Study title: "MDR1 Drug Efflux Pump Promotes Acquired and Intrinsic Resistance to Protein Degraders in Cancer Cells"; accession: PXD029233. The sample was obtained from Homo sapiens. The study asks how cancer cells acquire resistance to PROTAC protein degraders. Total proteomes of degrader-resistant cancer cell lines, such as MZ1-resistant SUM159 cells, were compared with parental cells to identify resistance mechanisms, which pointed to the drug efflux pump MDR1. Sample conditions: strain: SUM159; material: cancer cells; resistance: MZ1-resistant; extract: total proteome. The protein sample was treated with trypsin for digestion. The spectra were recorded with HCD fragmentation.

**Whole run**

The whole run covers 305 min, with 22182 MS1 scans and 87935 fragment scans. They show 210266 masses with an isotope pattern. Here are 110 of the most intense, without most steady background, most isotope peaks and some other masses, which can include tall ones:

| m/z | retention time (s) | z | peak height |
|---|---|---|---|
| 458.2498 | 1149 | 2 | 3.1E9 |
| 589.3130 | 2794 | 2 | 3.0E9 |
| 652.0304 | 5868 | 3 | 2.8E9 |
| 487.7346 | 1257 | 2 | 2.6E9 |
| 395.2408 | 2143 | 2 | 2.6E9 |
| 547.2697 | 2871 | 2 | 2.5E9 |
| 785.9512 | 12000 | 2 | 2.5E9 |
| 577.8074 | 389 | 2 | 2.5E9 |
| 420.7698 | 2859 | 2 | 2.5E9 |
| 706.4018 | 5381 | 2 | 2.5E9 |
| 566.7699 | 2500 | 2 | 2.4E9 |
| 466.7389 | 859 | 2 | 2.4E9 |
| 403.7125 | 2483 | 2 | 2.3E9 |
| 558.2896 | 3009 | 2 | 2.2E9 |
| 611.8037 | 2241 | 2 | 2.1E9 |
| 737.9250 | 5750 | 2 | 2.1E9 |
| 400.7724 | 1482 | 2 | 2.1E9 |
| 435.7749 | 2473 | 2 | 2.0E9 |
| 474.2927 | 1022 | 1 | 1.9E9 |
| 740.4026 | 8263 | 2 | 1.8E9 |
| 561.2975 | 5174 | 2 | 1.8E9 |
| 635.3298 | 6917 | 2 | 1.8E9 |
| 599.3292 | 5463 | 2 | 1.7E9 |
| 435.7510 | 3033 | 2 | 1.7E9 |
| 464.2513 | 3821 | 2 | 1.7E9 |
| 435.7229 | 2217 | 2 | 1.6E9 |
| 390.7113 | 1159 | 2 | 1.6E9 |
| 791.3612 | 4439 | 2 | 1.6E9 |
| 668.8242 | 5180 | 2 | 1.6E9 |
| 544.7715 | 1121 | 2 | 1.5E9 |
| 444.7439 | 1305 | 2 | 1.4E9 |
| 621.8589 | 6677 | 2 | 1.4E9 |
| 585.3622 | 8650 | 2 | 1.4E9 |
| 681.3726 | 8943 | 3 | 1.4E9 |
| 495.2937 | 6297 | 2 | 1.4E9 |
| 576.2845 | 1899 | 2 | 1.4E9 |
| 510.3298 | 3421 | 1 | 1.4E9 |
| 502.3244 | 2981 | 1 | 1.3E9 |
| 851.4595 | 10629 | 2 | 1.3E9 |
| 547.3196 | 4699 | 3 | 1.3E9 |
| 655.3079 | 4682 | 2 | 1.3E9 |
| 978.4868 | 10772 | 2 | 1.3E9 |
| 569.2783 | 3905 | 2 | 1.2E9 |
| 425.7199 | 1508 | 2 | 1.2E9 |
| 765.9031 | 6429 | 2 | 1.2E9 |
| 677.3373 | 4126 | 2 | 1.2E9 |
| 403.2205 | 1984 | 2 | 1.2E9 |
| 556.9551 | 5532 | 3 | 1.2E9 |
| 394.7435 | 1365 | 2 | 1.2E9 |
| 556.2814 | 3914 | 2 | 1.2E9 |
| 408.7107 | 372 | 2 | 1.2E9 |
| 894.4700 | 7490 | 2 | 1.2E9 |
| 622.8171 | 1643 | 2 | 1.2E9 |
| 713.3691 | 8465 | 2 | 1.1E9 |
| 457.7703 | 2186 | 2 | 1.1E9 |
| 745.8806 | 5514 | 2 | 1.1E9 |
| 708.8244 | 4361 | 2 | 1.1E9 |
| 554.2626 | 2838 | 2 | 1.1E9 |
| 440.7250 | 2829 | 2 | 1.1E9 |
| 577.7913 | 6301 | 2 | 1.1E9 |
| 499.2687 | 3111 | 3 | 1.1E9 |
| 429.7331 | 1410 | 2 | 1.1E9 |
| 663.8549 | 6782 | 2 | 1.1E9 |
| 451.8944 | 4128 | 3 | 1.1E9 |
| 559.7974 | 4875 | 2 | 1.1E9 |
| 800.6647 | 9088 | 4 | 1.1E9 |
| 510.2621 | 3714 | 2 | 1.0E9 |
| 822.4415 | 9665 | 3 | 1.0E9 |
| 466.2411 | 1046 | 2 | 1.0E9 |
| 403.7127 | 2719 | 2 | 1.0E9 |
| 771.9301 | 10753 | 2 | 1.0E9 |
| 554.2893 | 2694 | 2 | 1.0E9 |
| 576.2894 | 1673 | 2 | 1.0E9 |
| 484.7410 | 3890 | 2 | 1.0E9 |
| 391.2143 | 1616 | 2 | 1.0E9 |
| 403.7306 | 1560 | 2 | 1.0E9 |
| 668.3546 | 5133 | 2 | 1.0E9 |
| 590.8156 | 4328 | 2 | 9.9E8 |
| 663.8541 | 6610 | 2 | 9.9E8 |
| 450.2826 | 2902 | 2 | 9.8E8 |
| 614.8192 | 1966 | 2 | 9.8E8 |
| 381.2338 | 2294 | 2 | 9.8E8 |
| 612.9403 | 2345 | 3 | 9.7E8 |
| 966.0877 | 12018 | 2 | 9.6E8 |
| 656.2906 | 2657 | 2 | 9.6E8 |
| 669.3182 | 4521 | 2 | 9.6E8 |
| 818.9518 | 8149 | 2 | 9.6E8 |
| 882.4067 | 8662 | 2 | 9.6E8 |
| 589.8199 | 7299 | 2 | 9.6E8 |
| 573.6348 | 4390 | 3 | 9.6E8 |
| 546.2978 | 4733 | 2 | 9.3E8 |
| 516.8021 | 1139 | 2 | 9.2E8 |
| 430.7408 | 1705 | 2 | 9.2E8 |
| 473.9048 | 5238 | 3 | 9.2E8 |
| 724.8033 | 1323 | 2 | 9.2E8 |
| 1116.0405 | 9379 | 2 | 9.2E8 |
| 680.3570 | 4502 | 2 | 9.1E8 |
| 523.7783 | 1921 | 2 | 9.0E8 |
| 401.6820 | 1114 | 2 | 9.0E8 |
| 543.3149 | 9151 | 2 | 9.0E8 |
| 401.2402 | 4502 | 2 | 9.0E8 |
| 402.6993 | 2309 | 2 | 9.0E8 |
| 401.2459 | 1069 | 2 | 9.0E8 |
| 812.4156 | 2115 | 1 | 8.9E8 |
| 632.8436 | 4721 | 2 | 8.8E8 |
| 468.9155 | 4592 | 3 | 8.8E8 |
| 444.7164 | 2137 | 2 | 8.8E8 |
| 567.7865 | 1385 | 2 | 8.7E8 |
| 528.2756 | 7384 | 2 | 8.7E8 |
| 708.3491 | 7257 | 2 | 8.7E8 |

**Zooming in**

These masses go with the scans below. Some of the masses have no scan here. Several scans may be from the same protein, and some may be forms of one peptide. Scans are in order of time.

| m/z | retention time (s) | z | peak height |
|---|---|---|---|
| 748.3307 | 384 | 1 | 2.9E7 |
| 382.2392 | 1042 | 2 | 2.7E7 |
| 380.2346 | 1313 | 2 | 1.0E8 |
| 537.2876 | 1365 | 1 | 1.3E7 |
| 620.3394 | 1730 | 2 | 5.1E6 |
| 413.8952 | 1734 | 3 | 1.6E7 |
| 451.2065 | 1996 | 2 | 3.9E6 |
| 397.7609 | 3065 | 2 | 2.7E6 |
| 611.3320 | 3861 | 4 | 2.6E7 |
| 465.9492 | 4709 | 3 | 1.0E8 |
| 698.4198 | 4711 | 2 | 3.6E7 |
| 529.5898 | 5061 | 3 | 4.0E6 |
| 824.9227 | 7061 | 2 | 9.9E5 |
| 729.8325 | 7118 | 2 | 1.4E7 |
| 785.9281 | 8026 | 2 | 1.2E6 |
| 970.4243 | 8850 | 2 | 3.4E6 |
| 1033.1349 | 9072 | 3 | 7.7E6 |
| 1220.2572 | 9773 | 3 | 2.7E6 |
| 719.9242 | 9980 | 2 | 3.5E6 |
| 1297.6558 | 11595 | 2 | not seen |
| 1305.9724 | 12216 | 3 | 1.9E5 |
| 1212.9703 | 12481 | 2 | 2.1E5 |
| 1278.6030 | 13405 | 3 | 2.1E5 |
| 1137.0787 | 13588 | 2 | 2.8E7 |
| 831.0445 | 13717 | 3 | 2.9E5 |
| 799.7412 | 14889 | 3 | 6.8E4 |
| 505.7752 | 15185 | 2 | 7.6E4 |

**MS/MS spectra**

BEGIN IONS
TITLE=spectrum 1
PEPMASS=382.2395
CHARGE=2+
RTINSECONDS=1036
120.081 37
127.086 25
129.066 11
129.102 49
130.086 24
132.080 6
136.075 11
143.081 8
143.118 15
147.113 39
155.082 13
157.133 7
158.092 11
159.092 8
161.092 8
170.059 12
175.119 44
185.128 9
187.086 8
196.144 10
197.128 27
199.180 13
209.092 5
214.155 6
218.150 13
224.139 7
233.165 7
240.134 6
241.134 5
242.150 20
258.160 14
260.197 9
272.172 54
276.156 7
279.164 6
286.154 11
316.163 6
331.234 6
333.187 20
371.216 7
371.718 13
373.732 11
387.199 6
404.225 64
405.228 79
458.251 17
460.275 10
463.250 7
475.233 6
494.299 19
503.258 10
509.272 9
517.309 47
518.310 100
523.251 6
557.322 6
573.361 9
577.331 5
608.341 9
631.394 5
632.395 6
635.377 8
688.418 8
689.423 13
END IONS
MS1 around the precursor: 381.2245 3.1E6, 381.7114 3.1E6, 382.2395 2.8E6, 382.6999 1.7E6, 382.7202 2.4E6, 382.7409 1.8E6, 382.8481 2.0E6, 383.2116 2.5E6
Fragment assignments:
y1 +K 147.113
y2 +A 218.150
y3 +I 331.234
y4 +Y 494.299
y1-H2O 129.102
y1-NH3 130.086
a2 143.118
parent-NH3(2+) 373.732
imm Y 136.075
Peptide matches:
- VAVYIAK: 70%
Source protein: Interferon-induced helicase C domain-containing protein 1 (IFIH1, Q9BYX4), if the peptide is right

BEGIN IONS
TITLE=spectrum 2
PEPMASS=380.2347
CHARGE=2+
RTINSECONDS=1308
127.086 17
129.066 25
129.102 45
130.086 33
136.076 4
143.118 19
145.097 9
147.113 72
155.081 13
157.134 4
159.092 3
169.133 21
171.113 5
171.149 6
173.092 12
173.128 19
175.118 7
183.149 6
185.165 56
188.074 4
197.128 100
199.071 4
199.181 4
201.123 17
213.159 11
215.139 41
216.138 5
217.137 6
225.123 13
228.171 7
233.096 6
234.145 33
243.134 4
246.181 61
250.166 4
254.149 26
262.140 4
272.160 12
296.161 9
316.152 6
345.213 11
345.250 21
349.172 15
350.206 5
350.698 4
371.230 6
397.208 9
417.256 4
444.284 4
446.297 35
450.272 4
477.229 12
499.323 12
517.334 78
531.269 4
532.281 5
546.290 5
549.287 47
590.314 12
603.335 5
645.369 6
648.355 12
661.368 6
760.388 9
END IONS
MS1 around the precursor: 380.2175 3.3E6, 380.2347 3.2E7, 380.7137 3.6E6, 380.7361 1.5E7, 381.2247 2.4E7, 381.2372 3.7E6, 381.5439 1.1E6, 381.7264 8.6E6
Fragment assignments:
y1 +K 147.113
y2 +V 246.181
y3 +V 345.250
y4 +T 446.297
y5 +A 517.334
b2 +EI 243.134
y1-H2O 129.102
y1-NH3 130.086
y2-H2O 228.171
y5-H2O 499.323
y5-H2O(2+) 250.166
b2-H2O 225.123
b3-H2O 296.161
b4-H2O 397.208
a2 215.139
parent-H2O(2+) 371.230
internal ATV-H2O 254.149
internal ATV 272.160
Peptide matches:
- EIATVVK: 99%
Source protein: Aspartate aminotransferase, mitochondrial (GOT2, P00505)

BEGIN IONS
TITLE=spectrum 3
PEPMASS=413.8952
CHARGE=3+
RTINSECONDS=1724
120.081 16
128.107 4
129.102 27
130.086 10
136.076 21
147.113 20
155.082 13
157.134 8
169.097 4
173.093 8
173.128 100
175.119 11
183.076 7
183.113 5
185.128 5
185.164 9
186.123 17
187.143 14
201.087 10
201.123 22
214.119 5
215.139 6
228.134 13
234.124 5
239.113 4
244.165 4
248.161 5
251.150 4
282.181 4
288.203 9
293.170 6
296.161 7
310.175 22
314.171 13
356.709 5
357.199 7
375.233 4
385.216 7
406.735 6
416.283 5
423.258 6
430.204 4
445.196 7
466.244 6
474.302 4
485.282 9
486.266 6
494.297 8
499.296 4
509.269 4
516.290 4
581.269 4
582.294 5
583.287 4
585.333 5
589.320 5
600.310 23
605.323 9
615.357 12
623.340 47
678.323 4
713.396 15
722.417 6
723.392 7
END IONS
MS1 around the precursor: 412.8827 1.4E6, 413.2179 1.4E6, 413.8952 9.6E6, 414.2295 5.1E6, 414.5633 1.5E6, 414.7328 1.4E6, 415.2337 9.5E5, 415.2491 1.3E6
Fragment assignments:
y1 +K 147.113
y2 +T 248.161
y3 +H 385.216
y4 +T 486.266
y5 +N 600.310
y6 +I 713.396
y6(2+) 357.199
y7(2+) +V 406.735
b2 +EA 201.087
b3 +L 314.171
y1-H2O 129.102
y1-NH3 130.086
y5-H2O 582.294
y5-NH3 583.287
b2-H2O 183.076
b3-H2O 296.161
b5-H2O 509.269
b6-NH3 623.340
a2 173.093
internal INTH 466.244
Peptide matches:
- EALNVINTHTK: 99%
Source protein: Signal recognition particle subunit SRP72 (SRP72, O76094)

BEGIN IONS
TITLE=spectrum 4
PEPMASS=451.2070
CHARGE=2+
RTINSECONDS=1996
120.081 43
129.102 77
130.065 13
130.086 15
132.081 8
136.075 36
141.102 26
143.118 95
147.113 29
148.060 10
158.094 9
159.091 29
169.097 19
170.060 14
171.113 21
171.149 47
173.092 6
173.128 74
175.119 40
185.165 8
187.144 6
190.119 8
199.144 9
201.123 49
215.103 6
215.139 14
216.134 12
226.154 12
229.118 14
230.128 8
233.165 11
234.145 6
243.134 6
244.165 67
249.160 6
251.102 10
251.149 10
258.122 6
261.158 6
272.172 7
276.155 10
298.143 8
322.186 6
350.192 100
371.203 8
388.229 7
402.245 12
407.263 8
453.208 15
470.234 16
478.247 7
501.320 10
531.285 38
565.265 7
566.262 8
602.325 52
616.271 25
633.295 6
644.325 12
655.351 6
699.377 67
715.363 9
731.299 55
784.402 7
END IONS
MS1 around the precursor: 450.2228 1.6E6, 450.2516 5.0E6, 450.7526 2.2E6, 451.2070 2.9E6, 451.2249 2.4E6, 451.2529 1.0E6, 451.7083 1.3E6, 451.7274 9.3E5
Fragment assignments:
y1 +R 175.119
y3 +YD 453.208
y4 +Y 616.271
y5 +D 731.299
b2 +GI 171.113
y1-NH3 158.094
a2 143.118
imm Y 136.075
Peptide matches:
- GIDYYDR: 98%
Source protein: Solute carrier family 12 member 4 (SLC12A4, Q9UP95)

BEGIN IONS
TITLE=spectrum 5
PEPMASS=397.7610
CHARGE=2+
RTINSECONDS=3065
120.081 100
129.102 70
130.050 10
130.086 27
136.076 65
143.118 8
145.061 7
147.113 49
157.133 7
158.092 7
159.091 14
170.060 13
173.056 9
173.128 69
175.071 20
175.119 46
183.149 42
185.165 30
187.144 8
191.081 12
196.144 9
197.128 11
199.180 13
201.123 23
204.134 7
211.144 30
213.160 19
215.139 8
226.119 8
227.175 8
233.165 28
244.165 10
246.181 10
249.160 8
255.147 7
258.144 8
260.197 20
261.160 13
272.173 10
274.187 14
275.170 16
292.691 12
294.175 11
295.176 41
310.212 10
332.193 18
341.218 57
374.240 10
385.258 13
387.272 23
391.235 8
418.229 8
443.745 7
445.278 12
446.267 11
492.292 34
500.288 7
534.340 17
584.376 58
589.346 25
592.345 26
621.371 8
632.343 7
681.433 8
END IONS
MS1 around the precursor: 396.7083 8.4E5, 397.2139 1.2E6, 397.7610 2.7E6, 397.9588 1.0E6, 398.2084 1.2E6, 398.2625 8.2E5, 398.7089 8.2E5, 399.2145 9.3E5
Fragment assignments:
y1 +K 147.113
y2 +G 204.134
y3 +A 275.170
y4 +V 374.240
y5(2+) +L 244.165
y6 +P 584.376
y6(2+) 292.691
y7 +P 681.433
y7(2+) 341.218
b2 +LP 211.144
y1-H2O 129.102
y1-NH3 130.086
y3-NH3 258.144
a2 183.149
internal PLV 310.212
Peptide matches:
- LPPLVAGK: 99%
Source protein: Major centromere autoantigen B (CENPB, P07199)

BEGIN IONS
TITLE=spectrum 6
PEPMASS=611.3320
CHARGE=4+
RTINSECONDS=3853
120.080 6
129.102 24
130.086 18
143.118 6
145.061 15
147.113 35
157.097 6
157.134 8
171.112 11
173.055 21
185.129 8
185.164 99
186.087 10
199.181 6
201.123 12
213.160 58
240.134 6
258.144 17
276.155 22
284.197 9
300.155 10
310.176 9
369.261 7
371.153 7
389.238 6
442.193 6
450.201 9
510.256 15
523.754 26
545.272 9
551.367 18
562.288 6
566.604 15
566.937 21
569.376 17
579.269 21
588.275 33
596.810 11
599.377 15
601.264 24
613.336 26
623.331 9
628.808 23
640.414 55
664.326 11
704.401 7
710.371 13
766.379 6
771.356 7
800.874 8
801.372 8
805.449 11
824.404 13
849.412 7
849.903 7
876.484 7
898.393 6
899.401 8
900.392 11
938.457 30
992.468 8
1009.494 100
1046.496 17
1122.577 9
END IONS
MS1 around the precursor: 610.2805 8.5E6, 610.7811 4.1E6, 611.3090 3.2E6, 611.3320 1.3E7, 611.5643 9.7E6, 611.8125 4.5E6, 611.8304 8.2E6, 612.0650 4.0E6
Fragment assignments:
y1 +K 147.113
y2 +E 276.155
y4 +SF 510.256
y6 +SL 710.371
y8 +NN 938.457
y9 +A 1009.494
y10 +L 1122.577
y1-H2O 129.102
y1-NH3 130.086
y2-H2O 258.144
y9-NH3 992.468
internal VLA 284.197
imm F 120.080
Peptide matches:
- EALNVINTHTKVLANNSLSFEK: 90%
Source protein: Signal recognition particle subunit SRP72 (SRP72, O76094)

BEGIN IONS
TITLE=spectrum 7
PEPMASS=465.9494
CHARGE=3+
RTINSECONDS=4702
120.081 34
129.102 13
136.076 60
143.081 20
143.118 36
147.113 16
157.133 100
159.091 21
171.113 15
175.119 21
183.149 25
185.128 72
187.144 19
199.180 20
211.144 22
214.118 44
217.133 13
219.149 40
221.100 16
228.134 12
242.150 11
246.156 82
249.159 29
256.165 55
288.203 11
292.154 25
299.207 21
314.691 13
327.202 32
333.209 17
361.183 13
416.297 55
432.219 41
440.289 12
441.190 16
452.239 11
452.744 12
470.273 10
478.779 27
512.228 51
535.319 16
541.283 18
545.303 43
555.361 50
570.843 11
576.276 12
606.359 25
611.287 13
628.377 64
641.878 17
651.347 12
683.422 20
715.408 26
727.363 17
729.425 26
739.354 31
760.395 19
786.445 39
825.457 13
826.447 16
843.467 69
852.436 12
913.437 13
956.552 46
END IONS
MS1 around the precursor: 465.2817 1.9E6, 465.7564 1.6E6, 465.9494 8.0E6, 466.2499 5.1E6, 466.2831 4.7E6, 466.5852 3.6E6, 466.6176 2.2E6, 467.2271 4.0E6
Fragment assignments:
y1 +K 147.113
y3 +LR 416.297
y5 +PD 628.377
y5(2+) 314.691
y6 +T 729.425
y7 +N 843.467
y8 +L 956.552
y8(2+) 478.779
y9(2+) +I 535.319
y10(2+) +A 570.843
y11(2+) +A 606.359
y12(2+) +A 641.878
b2 +IA 185.128
b3 +A 256.165
b4 +A 327.202
b5 +I 440.289
y1-H2O 129.102
y7-H2O 825.457
y7-NH3 826.447
a2 157.133
a4 299.207
internal AAA 214.118
Peptide matches:
- IAAAILNTPDLRK: 99%
Source protein: Aspartate aminotransferase, mitochondrial (GOT2, P00505)
Probably mixed in: HVGM(ox)AVAGLLADAR [z=3] - y1 175.119, y2 246.156, y3 361.183, y4 432.219, b4 441.190, b5 512.228, y5 545.303, y7 715.408, b8 739.354, y8 786.445, b9 852.436

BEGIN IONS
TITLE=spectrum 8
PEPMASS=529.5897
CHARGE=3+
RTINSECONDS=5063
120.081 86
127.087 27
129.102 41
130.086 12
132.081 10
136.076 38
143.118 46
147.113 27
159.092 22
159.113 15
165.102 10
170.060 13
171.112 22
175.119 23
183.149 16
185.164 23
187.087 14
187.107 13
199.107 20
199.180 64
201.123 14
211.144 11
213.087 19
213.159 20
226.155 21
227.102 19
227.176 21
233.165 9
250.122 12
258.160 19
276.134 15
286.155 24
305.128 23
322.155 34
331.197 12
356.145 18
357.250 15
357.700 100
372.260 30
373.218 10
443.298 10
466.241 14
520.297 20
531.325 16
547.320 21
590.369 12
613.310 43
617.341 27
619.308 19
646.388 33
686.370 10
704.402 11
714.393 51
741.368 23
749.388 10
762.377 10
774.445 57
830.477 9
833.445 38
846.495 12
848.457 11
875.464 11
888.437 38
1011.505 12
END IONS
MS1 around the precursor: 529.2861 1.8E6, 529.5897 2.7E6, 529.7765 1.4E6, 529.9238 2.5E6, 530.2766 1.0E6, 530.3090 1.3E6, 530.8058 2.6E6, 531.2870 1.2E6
Fragment assignments:
y1 +K 147.113
y3 +PK 372.260
y4 +A 443.298
y5 +F 590.369
y8 +EYE 1011.505
y10(2+) +PE 619.308
y1-H2O 129.102
y1-NH3 130.086
a2 322.155
internal PEE 356.145
imm F 120.081
imm Y 136.076
imm W 159.092
Peptide matches:
- WYPEEYEFAPKK: 99%
Source protein: Oligoribonuclease, mitochondrial (REXO2, Q9Y3B8)

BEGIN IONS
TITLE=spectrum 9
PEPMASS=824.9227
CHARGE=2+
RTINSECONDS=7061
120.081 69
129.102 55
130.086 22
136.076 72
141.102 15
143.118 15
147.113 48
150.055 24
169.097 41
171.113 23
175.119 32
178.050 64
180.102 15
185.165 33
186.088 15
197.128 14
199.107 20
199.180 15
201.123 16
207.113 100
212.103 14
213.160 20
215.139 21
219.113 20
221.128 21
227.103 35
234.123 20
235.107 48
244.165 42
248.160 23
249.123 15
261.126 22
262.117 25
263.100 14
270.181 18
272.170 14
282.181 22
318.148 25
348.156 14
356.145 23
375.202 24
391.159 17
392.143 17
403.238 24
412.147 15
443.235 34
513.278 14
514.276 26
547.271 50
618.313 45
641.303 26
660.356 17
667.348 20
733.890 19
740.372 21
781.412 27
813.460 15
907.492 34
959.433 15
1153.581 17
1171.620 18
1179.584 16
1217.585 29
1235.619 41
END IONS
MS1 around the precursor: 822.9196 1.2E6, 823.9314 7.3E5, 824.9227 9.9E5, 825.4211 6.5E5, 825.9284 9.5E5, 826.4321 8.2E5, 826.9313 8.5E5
Fragment assignments:
y1 +R 175.119
y2 +P 272.170
y4 +QM(ox) 547.271
y5 +I 660.356
b2 +FA 219.113
b3 +E 348.156
imm F 120.081
Peptide matches:
- FAEAPSC(cam)LIIQM(ox)PR: 90%
Source protein: Ubiquitin carboxyl-terminal hydrolase CYLD (CYLD, Q9NQC7)

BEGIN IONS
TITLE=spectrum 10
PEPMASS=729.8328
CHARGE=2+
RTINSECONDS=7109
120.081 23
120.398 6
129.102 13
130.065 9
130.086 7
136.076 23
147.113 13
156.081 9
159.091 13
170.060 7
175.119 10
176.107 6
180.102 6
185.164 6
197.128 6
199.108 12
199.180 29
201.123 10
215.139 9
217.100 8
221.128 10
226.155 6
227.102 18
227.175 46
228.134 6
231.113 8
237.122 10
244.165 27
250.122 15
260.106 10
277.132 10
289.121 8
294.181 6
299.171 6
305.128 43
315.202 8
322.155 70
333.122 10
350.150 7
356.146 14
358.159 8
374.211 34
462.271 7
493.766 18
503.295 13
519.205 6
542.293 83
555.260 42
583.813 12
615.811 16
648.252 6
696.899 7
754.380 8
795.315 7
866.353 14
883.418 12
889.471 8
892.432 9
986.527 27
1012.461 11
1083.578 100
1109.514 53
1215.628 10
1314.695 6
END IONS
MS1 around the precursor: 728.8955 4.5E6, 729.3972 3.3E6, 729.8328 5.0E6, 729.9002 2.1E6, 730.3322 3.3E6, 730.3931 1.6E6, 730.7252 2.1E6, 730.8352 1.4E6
Against scan 8, this peptide measures about 128.10 Da lighter. The peaks in common include that scan's y1. Shifted by that mass, divided by the ion's charge: scan 8's y3 to 244.165 (y2 here), y4 to 315.202 (y3 here), y5 to 462.271 (y4 here), y8 to 883.418 (y7 here), y10(2+) to 555.260 (y9(2+) here).
Fragment assignments:
y1 +K 147.113
y2 +P 244.165
y3 +A 315.202
y4 +F 462.271
y6 +YE 754.380
y7 +E 883.418
y8 +E 1012.461
y9 +P 1109.514
y9(2+) 555.260
b2 +WY 350.150
y1-H2O 129.102
y1-NH3 130.086
y2-H2O 226.155
a2 322.155
internal PEE 356.146
internal YPEE 519.205
internal PEEYE 648.252
internal PEEYEF 795.315
imm F 120.081
imm Y 136.076
imm W 159.091
Peptide matches:
- WYPEEYEFAPK: 99%
Source protein: Oligoribonuclease, mitochondrial (REXO2, Q9Y3B8)

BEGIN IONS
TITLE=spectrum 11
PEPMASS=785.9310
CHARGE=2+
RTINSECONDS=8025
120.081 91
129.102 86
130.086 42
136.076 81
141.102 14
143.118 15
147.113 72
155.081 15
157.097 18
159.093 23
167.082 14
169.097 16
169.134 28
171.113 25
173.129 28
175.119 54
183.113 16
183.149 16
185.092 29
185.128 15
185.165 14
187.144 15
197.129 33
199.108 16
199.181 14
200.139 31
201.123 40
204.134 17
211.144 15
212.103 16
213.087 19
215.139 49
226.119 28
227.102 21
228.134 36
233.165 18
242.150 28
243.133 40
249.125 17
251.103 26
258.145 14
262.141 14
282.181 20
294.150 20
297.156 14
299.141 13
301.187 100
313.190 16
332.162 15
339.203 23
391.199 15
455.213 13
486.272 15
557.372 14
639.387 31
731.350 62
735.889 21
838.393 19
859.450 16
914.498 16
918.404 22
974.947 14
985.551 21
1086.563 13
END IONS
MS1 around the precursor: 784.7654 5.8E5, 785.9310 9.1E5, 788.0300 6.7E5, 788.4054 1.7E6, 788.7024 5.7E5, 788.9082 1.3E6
Fragment assignments:
y1 +K 147.113
y2 +G 204.134
y3 +P 301.187
y6 +PLQ 639.387
y8 +QF 914.498
y9 +A 985.551
b2 +LE 243.133
y1-H2O 129.102
y1-NH3 130.086
b4-H2O 455.213
a2 215.139
internal LAQ 313.190
internal PLQ 339.203
internal QFPL 486.272
imm F 120.081
Peptide matches:
- LEETLAQFPLQPGK: 99%
Source protein: Trafficking protein particle complex subunit 9 (TRAPPC9, Q96Q05)

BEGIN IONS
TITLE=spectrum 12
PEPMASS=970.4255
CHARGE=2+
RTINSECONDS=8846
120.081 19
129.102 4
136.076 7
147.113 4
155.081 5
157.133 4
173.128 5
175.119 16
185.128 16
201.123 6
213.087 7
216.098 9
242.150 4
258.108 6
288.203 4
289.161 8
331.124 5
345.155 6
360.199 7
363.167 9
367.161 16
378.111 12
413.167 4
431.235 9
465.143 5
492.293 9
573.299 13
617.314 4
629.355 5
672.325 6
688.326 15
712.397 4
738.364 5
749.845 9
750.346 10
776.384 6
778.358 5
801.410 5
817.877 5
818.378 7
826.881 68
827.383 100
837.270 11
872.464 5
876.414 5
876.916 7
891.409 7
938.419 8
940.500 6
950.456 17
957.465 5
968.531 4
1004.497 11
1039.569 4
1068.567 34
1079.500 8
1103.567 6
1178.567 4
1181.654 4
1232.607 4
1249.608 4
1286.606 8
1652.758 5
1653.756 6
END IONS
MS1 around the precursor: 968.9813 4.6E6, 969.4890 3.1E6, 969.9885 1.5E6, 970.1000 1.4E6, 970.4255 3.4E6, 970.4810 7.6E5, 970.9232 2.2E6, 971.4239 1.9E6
Fragment assignments:
y1 +R 175.119
y2 +L 288.203
y4 +GF 492.293
y5 +H 629.355
y6 +M(ox) 776.384
y7 +D 891.409
y8 +L 1004.497
y9 +V 1103.567
y10 +E 1232.607
b3 +C(pyrocam)YA 378.111
b4 +S 465.143
b7 +DQE 837.270
y8-CH4SO 940.500
y9-CH4SO 1039.569
y11-NH3(2+) 672.325
parent-CH4SO(2+) 938.419
internal SDQ 331.124
imm F 120.081
imm Y 136.076
Peptide matches:
- C(pyrocam)YASDQEVLDM(ox)HGFLR: 70%
Source protein: Protein PML (PML, P29590), if the peptide is right

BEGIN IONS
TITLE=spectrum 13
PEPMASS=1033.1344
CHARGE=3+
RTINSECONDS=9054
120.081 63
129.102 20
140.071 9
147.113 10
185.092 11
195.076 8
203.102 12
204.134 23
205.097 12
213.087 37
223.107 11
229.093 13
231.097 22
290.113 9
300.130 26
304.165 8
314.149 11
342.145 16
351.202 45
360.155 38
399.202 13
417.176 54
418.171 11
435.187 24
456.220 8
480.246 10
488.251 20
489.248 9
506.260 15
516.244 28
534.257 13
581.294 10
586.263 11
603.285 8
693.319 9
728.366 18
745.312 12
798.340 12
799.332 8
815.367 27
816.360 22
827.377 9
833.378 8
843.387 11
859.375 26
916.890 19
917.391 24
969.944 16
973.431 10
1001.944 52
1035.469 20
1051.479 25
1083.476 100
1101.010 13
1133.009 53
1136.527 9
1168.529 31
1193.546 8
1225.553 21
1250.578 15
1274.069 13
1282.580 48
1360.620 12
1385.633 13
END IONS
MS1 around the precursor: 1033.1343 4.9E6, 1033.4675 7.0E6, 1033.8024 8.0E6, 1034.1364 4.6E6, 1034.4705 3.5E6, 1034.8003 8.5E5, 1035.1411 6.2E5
Fragment assignments:
y1 +K 147.113
y2 +G 204.134
y3 +F 351.202
y4 +E 480.246
y5 +T 581.294
y6 +F 728.366
y7 +D 843.387
y12 1385.633
y12(2+) 693.319
y15(2+) +AM(ox)N 859.375
y16(2+) +D 916.890
y17(2+) +I 973.431
y18(2+) +G 1001.944
y19(2+) +Y 1083.476
y20(2+) +V 1133.009
y21(2+) +A 1168.529
y22(2+) +N 1225.553
y23(2+) +N 1282.580
y25(2+) +GV 1360.620
b2 +ET 231.097
b4 +FG 435.187
b5 +V 534.257
b8 +NNA 833.378
y1-H2O 129.102
y15-CH4SO(2+) 827.377
y18-CH4SO(2+) 969.944
y19-CH4SO(2+) 1051.479
y20-CH4SO(2+) 1101.010
y21-CH4SO(2+) 1136.527
y22-CH4SO(2+) 1193.546
y23-CH4SO(2+) 1250.578
y23-NH3(2+) 1274.069
b2-H2O 213.087
b3-H2O 360.155
b4-H2O 417.176
b5-H2O 516.244
b7-NH3 745.312
b8-H2O 815.367
b8-NH3 816.360
a2 203.102
a5 506.260
internal PS 185.092
internal FG 205.097
internal NN 229.093
internal NNA 300.130
internal FGV 304.165
imm F 120.081
y16(2+)+i 917.391
Peptide matches:
- ETFGVNNAVYGIDAM(ox)NPSSRDDFTEFGK: 99%
Source protein: Eukaryotic translation initiation factor 3 subunit J (EIF3J, O75822)

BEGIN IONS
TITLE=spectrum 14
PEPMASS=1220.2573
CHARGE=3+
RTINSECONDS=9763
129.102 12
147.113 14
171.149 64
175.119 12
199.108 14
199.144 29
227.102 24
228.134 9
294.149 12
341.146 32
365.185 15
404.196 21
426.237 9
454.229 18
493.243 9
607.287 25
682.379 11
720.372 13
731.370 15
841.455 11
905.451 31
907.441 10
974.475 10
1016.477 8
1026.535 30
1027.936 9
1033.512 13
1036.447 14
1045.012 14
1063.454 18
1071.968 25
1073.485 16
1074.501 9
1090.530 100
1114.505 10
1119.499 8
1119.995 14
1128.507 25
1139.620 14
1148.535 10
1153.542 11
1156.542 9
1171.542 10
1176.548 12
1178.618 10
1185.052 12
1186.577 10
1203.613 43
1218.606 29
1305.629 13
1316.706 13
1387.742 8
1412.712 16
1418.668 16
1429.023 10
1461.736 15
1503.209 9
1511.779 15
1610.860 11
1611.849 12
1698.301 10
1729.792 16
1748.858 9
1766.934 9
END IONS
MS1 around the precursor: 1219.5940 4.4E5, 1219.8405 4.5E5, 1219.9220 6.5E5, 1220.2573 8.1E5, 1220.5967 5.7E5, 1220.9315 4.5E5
Fragment assignments:
y1 +K 147.113
y2 +M(ox) 294.149
y3 +A 365.185
y4 +Q 493.243
y5 +N 607.287
y6 +L 720.372
y8 +GQ 905.451
y9 +Q 1033.512
y10 +G 1090.530
y11 +I 1203.613
y12 +L 1316.706
y13 +A 1387.742
b2 +VV 199.144
y1-H2O 129.102
y8-CH4SO 841.455
y9-NH3 1016.477
y10-CH4SO 1026.535
y11-CH4SO 1139.620
a2 171.149
internal PEN 341.146
internal PENL 454.229
Peptide matches:
- VVPENLGLQEGTHELCYNTACALIGQGQLNQAM(ox)K: 90%
Source protein: Signal recognition particle subunit SRP72 (SRP72, O76094)

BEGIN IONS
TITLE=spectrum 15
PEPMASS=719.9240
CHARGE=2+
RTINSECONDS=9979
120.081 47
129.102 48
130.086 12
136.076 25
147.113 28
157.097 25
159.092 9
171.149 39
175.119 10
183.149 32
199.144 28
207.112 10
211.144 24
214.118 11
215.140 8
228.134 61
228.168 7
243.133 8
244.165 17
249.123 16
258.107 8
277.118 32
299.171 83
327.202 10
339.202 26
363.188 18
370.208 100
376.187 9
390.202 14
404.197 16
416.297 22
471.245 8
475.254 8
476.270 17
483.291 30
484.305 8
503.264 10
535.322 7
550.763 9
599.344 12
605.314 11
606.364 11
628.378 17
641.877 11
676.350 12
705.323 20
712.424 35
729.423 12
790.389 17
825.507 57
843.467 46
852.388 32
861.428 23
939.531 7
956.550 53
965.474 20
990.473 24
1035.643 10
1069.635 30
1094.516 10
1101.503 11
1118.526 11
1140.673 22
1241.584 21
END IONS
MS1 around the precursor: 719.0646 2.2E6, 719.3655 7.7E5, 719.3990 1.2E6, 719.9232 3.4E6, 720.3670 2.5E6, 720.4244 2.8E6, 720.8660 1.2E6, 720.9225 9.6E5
Compared with scan 7, this peptide measures about 43.01 Da heavier. The peaks in common include that scan's y3, y5, y6, y7, y8, y9(2+), y11(2+) and y12(2+). Moved by the same mass: that scan's b2 to 228.134, b3 to 299.171, b4 to 370.208, b5 to 483.291.
Fragment assignments:
y1 +K 147.113
y3 +LR 416.297
y5 +PD 628.378
y6 +T 729.423
y7 +N 843.467
y8 +L 956.550
y9 +I 1069.635
y9(2+) 535.322
y10 +A 1140.673
y11(2+) +A 606.364
y12(2+) +A 641.877
b1 +(carb)-I 157.097
b2 +A 228.134
b3 +A 299.171
b4 +A 370.208
b5 +I 483.291
y1-NH3 130.086
y8-NH3 939.531
a1 129.102
internal AAA 214.118
internal AAAI 327.202
Peptide matches:
- (carb)-IAAAILNTPDLRK: 90%
Source protein: Aspartate aminotransferase, mitochondrial (GOT2, P00505)

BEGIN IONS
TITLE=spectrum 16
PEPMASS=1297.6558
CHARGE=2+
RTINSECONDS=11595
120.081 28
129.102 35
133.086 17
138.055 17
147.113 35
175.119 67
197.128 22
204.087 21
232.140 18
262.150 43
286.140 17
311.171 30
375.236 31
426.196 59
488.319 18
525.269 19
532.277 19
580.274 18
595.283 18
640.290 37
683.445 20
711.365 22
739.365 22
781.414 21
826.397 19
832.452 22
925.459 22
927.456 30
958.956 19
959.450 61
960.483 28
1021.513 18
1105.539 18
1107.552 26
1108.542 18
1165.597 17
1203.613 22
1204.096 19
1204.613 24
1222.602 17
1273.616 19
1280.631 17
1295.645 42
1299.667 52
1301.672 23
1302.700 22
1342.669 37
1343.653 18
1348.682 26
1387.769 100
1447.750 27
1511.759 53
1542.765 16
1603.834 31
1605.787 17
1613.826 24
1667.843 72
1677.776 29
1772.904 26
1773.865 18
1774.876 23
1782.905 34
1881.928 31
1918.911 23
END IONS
Fragment assignments:
y1 +R 175.119
y2 +S 262.150
y3 +L 375.236
y4 +L 488.319
y7 +SEQ 832.452
y9 +M(ox)Q 1107.552
y11 +QL 1348.682
y12 +Y 1511.759
y14 +GV 1667.843
y16 +DV 1881.928
y19(2+) +NDV 1105.539
y21(2+) +PV 1203.613
b7 711.365
b8 +D 826.397
b9 +V 925.459
y12-CH4SO 1447.750
y14-CH4SO 1603.834
b6-NH3 595.283
internal PVN 311.171
internal PVND 426.196
internal PVNDV 525.269
internal PVNDVD 640.290
Peptide matches:
- VSPVNDVDVGVYQLM(ox)QSEQLLSR selected as M+2: 99%
Source protein: Charged multivesicular body protein 7 (CHMP7, Q8WUX9)

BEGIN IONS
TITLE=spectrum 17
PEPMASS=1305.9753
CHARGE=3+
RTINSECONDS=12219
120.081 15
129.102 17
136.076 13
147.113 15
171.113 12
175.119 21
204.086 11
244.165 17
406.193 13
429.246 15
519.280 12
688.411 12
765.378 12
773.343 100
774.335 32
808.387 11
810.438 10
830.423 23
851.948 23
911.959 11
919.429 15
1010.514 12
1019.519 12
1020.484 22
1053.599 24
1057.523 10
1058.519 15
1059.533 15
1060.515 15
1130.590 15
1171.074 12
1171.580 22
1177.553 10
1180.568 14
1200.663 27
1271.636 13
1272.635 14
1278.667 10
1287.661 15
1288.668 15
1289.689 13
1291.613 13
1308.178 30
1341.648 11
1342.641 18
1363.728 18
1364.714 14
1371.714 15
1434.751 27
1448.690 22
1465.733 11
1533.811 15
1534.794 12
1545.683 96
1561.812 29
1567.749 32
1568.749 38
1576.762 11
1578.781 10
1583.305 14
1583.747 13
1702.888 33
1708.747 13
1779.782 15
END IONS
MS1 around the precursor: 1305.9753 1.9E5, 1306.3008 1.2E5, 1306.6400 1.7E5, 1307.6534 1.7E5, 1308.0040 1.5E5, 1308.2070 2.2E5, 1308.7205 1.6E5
Fragment assignments:
y1 +R 175.119
y8 919.429
y9 +T 1020.484
y14 1545.683
y14(2+) 773.343
y15 +Y 1708.747
y16 +A 1779.782
b2 +GL 171.113
b10 1058.519
b16(2+) 911.959
b18-NH3(2+) 1010.514
imm F 120.081
imm Y 136.076
Peptide matches:
- GLAEALQM(ox)EVKPYNVYITVAYPPDTDTPGFAEENR selected as M+1: 90%
Source protein: 3-ketodihydrosphingosine reductase (KDSR, Q06136)

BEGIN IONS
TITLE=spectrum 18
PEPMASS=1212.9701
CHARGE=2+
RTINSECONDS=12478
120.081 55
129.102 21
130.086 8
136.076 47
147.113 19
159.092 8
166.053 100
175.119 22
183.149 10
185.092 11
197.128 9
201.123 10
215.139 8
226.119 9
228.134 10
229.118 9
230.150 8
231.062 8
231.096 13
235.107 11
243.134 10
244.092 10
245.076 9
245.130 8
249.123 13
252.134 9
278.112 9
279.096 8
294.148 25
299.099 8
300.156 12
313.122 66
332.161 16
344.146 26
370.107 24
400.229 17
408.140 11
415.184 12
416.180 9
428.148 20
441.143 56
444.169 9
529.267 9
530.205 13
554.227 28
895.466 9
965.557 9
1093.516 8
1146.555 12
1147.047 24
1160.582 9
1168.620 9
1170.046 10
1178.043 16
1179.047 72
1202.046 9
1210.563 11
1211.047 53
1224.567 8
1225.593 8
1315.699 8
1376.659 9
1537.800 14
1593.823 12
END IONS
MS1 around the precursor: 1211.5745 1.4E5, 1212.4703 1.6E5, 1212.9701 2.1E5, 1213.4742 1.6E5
Fragment assignments:
y1 +M(ox) 166.053
y2 +F 313.122
y3 +D 428.148
b2 +DD 231.062
b3 +L 344.146
b4 +A 415.184
b5 +D 530.205
y2-CH4SO 249.123
internal YGG 278.112
internal DLA 300.156
internal DYE 408.140
imm F 120.081
imm Y 136.076
Peptide matches:
- DDLADYGGYDGGYVQDYEDFM(ox) selected as M+1: 75%
Source protein: Eukaryotic translation initiation factor 3 subunit J (EIF3J, O75822), if the peptide is right

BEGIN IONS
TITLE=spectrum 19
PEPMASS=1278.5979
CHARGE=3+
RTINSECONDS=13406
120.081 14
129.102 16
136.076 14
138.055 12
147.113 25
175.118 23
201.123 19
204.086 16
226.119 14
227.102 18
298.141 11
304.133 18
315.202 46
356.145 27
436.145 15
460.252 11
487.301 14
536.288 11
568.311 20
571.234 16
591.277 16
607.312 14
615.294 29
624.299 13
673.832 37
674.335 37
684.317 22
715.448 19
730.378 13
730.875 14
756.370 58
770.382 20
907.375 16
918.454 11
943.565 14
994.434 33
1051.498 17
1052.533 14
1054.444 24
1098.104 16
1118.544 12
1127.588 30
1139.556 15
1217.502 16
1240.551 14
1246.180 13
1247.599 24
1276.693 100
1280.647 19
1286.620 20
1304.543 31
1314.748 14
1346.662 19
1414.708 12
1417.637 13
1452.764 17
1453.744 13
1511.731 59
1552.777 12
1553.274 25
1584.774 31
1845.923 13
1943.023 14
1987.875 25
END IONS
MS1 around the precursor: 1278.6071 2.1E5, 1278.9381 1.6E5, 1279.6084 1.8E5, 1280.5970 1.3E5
Fragment assignments:
y1 +K 147.113
y3 +PA 315.202
y5 +EM(ox) 591.277
y8 +NSD 907.375
y9 +F 1054.444
y10 +Y 1217.502
y11 +S 1304.543
y12 +L 1417.637
y17 1987.875
y17(2+) 994.434
b6 568.311
b11 1118.544
b12 +E 1247.599
b13 +V 1346.662
b18 1845.923
y1-H2O 129.102
y2-NH3 201.123
y11-CH4SO 1240.551
internal PEE 356.145
internal PEESQ 571.234
internal PEESQL 684.317
imm F 120.081
imm Y 136.076
Peptide matches:
- NPSLGVSNTFTEVLDSALPEESQLSYFNSDEM(ox)PAK selected as M+1: 90%
Source protein: Rab proteins geranylgeranyltransferase component A 2 (CHML, P26374)

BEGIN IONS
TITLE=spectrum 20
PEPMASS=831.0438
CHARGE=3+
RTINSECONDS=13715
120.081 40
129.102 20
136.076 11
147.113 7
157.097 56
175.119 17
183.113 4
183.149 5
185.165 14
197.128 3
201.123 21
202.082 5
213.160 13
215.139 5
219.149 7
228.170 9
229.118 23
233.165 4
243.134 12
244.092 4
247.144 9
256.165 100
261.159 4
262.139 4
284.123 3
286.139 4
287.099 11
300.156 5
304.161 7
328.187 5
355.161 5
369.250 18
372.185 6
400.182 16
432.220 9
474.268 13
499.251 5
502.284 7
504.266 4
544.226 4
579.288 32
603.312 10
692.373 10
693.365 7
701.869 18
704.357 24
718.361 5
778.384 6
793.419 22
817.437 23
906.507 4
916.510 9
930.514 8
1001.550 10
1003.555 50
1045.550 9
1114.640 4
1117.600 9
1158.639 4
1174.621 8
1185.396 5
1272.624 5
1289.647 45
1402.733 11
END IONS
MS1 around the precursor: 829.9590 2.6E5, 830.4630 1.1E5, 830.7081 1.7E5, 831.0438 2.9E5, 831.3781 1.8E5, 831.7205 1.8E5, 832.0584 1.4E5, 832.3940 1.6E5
Fragment assignments:
y1 +R 175.119
y2 +E 304.161
y4 +GL 474.268
y5 +E 603.312
y6 +T 704.357
y7 +L 817.437
y8 +V 916.510
y9 +E 1045.550
y10 +L 1158.639
b2 +NS 202.082
b10 1185.396
internal EGL 300.156
imm F 120.081
imm Y 136.076
Peptide matches:
- NSEGDENYM(ox)EFLEVLTEGLER selected as M+1: 98%
Source protein: Solute carrier family 12 member 4 (SLC12A4, Q9UP95)

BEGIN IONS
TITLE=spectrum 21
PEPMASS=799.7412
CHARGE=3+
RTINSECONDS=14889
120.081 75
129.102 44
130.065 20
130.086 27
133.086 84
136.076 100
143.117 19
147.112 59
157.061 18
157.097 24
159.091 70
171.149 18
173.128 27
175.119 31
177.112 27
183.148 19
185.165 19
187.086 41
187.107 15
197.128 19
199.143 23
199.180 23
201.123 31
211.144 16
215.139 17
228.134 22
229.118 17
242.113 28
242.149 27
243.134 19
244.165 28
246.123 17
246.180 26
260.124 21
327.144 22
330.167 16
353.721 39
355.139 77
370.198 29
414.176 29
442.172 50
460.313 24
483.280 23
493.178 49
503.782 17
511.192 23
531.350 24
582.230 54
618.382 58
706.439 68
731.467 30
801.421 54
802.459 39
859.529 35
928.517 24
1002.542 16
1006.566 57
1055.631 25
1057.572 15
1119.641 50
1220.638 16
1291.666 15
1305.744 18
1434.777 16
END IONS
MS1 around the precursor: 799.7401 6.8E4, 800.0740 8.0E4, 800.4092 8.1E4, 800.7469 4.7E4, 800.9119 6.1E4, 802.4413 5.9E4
Fragment assignments:
y1 +K 147.112
y2 +V 246.180
y4 +TL 460.313
y5 +A 531.350
y6 +S 618.382
y7 +I 731.467
y8 +Q 859.529
y9 +M(ox) 1006.566
y9(2+) 503.782
y10 +I 1119.641
y12 +SV 1305.744
y13 +E 1434.777
b3 +(pyro)-QGW 355.139
b4 +S 442.172
y1-H2O 129.102
y1-NH3 130.086
b5-H2O 511.192
b6-H2O 582.230
a3 327.144
a4 414.176
internal SI-CO 173.128
internal SV 187.107
internal TL-H2O 197.128
internal SI 201.123
internal TL 215.139
internal SAT-H2O 242.113
internal QI 242.149
internal IE 243.134
internal SAT 260.124
internal SIE 330.167
imm Y 136.076
imm W 159.091
Peptide matches:
- (pyro)-QGWSSAYSIESVIM(ox)QISATLVK: 99%
Source protein: Ubiquitin-conjugating enzyme E2 Q1 (UBE2Q1, Q7Z7E8)

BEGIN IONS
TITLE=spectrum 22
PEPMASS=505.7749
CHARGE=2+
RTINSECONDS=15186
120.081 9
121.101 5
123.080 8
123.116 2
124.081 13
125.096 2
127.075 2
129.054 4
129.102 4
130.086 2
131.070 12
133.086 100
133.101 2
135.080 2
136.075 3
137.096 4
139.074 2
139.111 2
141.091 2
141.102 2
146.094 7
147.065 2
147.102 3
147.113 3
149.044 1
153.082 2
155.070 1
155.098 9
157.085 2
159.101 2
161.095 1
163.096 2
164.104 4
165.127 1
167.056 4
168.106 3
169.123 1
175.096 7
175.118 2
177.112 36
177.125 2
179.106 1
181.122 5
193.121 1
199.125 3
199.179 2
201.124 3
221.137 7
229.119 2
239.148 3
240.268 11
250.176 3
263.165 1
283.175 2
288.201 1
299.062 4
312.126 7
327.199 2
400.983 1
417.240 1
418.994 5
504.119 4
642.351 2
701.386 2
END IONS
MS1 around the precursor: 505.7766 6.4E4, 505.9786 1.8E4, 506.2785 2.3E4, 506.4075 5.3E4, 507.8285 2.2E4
Fragment assignments: none made
Peptide matches: no peptide assigned

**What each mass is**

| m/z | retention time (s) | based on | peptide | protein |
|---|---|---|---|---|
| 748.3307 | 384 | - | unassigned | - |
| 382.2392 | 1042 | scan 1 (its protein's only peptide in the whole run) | VAVYIAK (uncertain) | IFIH1, if the peptide is right (rests on one peptide) |
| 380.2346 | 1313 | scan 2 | EIATVVK | GOT2 |
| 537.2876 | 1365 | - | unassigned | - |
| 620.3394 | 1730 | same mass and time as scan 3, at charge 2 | EALNVINTHTK | SRP72 |
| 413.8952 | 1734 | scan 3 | EALNVINTHTK | SRP72 |
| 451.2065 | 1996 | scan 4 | GIDYYDR | SLC12A4 |
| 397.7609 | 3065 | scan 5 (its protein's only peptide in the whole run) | LPPLVAGK | CENPB (rests on one peptide) |
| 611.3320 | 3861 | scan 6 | EALNVINTHTKVLANNSLSFEK | SRP72 |
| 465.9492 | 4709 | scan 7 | IAAAILNTPDLRK | GOT2 |
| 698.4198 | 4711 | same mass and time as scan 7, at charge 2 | IAAAILNTPDLRK | GOT2 |
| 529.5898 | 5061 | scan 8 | WYPEEYEFAPKK | REXO2 |
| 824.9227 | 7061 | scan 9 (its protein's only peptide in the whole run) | FAEAPSC(cam)LIIQM(ox)PR | CYLD (rests on one peptide) |
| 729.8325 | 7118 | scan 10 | WYPEEYEFAPK | REXO2 |
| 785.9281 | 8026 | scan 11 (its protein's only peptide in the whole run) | LEETLAQFPLQPGK | TRAPPC9 (rests on one peptide) |
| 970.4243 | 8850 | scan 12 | C(pyrocam)YASDQEVLDM(ox)HGFLR (uncertain) | PML, if the peptide is right |
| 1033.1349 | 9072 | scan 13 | ETFGVNNAVYGIDAM(ox)NPSSRDDFTEFGK | EIF3J |
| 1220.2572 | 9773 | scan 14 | VVPENLGLQEGTHELCYNTACALIGQGQLNQAM(ox)K | SRP72 |
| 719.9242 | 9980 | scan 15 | (carb)-IAAAILNTPDLRK | GOT2 |
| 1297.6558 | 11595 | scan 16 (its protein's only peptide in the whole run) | VSPVNDVDVGVYQLM(ox)QSEQLLSR selected as M+2 | CHMP7 (rests on one peptide) |
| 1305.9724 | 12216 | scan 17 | GLAEALQM(ox)EVKPYNVYITVAYPPDTDTPGFAEENR selected as M+1 | KDSR |
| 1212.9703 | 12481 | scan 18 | DDLADYGGYDGGYVQDYEDFM(ox) selected as M+1 (uncertain) | EIF3J, if the peptide is right |
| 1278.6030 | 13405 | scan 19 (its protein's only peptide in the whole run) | NPSLGVSNTFTEVLDSALPEESQLSYFNSDEM(ox)PAK selected as M+1 | CHML (rests on one peptide) |
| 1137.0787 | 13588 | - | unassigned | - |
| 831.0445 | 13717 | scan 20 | NSEGDENYM(ox)EFLEVLTEGLER selected as M+1 | SLC12A4 |
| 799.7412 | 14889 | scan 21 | (pyro)-QGWSSAYSIESVIM(ox)QISATLVK | UBE2Q1 |
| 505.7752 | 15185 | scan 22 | unassigned | - |

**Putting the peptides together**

- Scans 2, 7 and 15: 2 peptides of Aspartate aminotransferase, mitochondrial (GOT2, P00505). These scans cover residues 228-234 and 326-338 of its 430 residues.
- Scans 3, 6 and 14: 3 peptides of Signal recognition particle subunit SRP72 (SRP72, O76094). These scans cover residues 63-84 and 164-197 of its 671 residues.
- Scans 4 and 20: 2 peptides of Solute carrier family 12 member 4 (SLC12A4, Q9UP95). These scans cover residues 58-64 and 1049-1069 of its 1085 residues.
- Scans 8 and 10: 2 peptides of Oligoribonuclease, mitochondrial (REXO2, Q9Y3B8). These scans cover residues 179-190 of its 237 residues.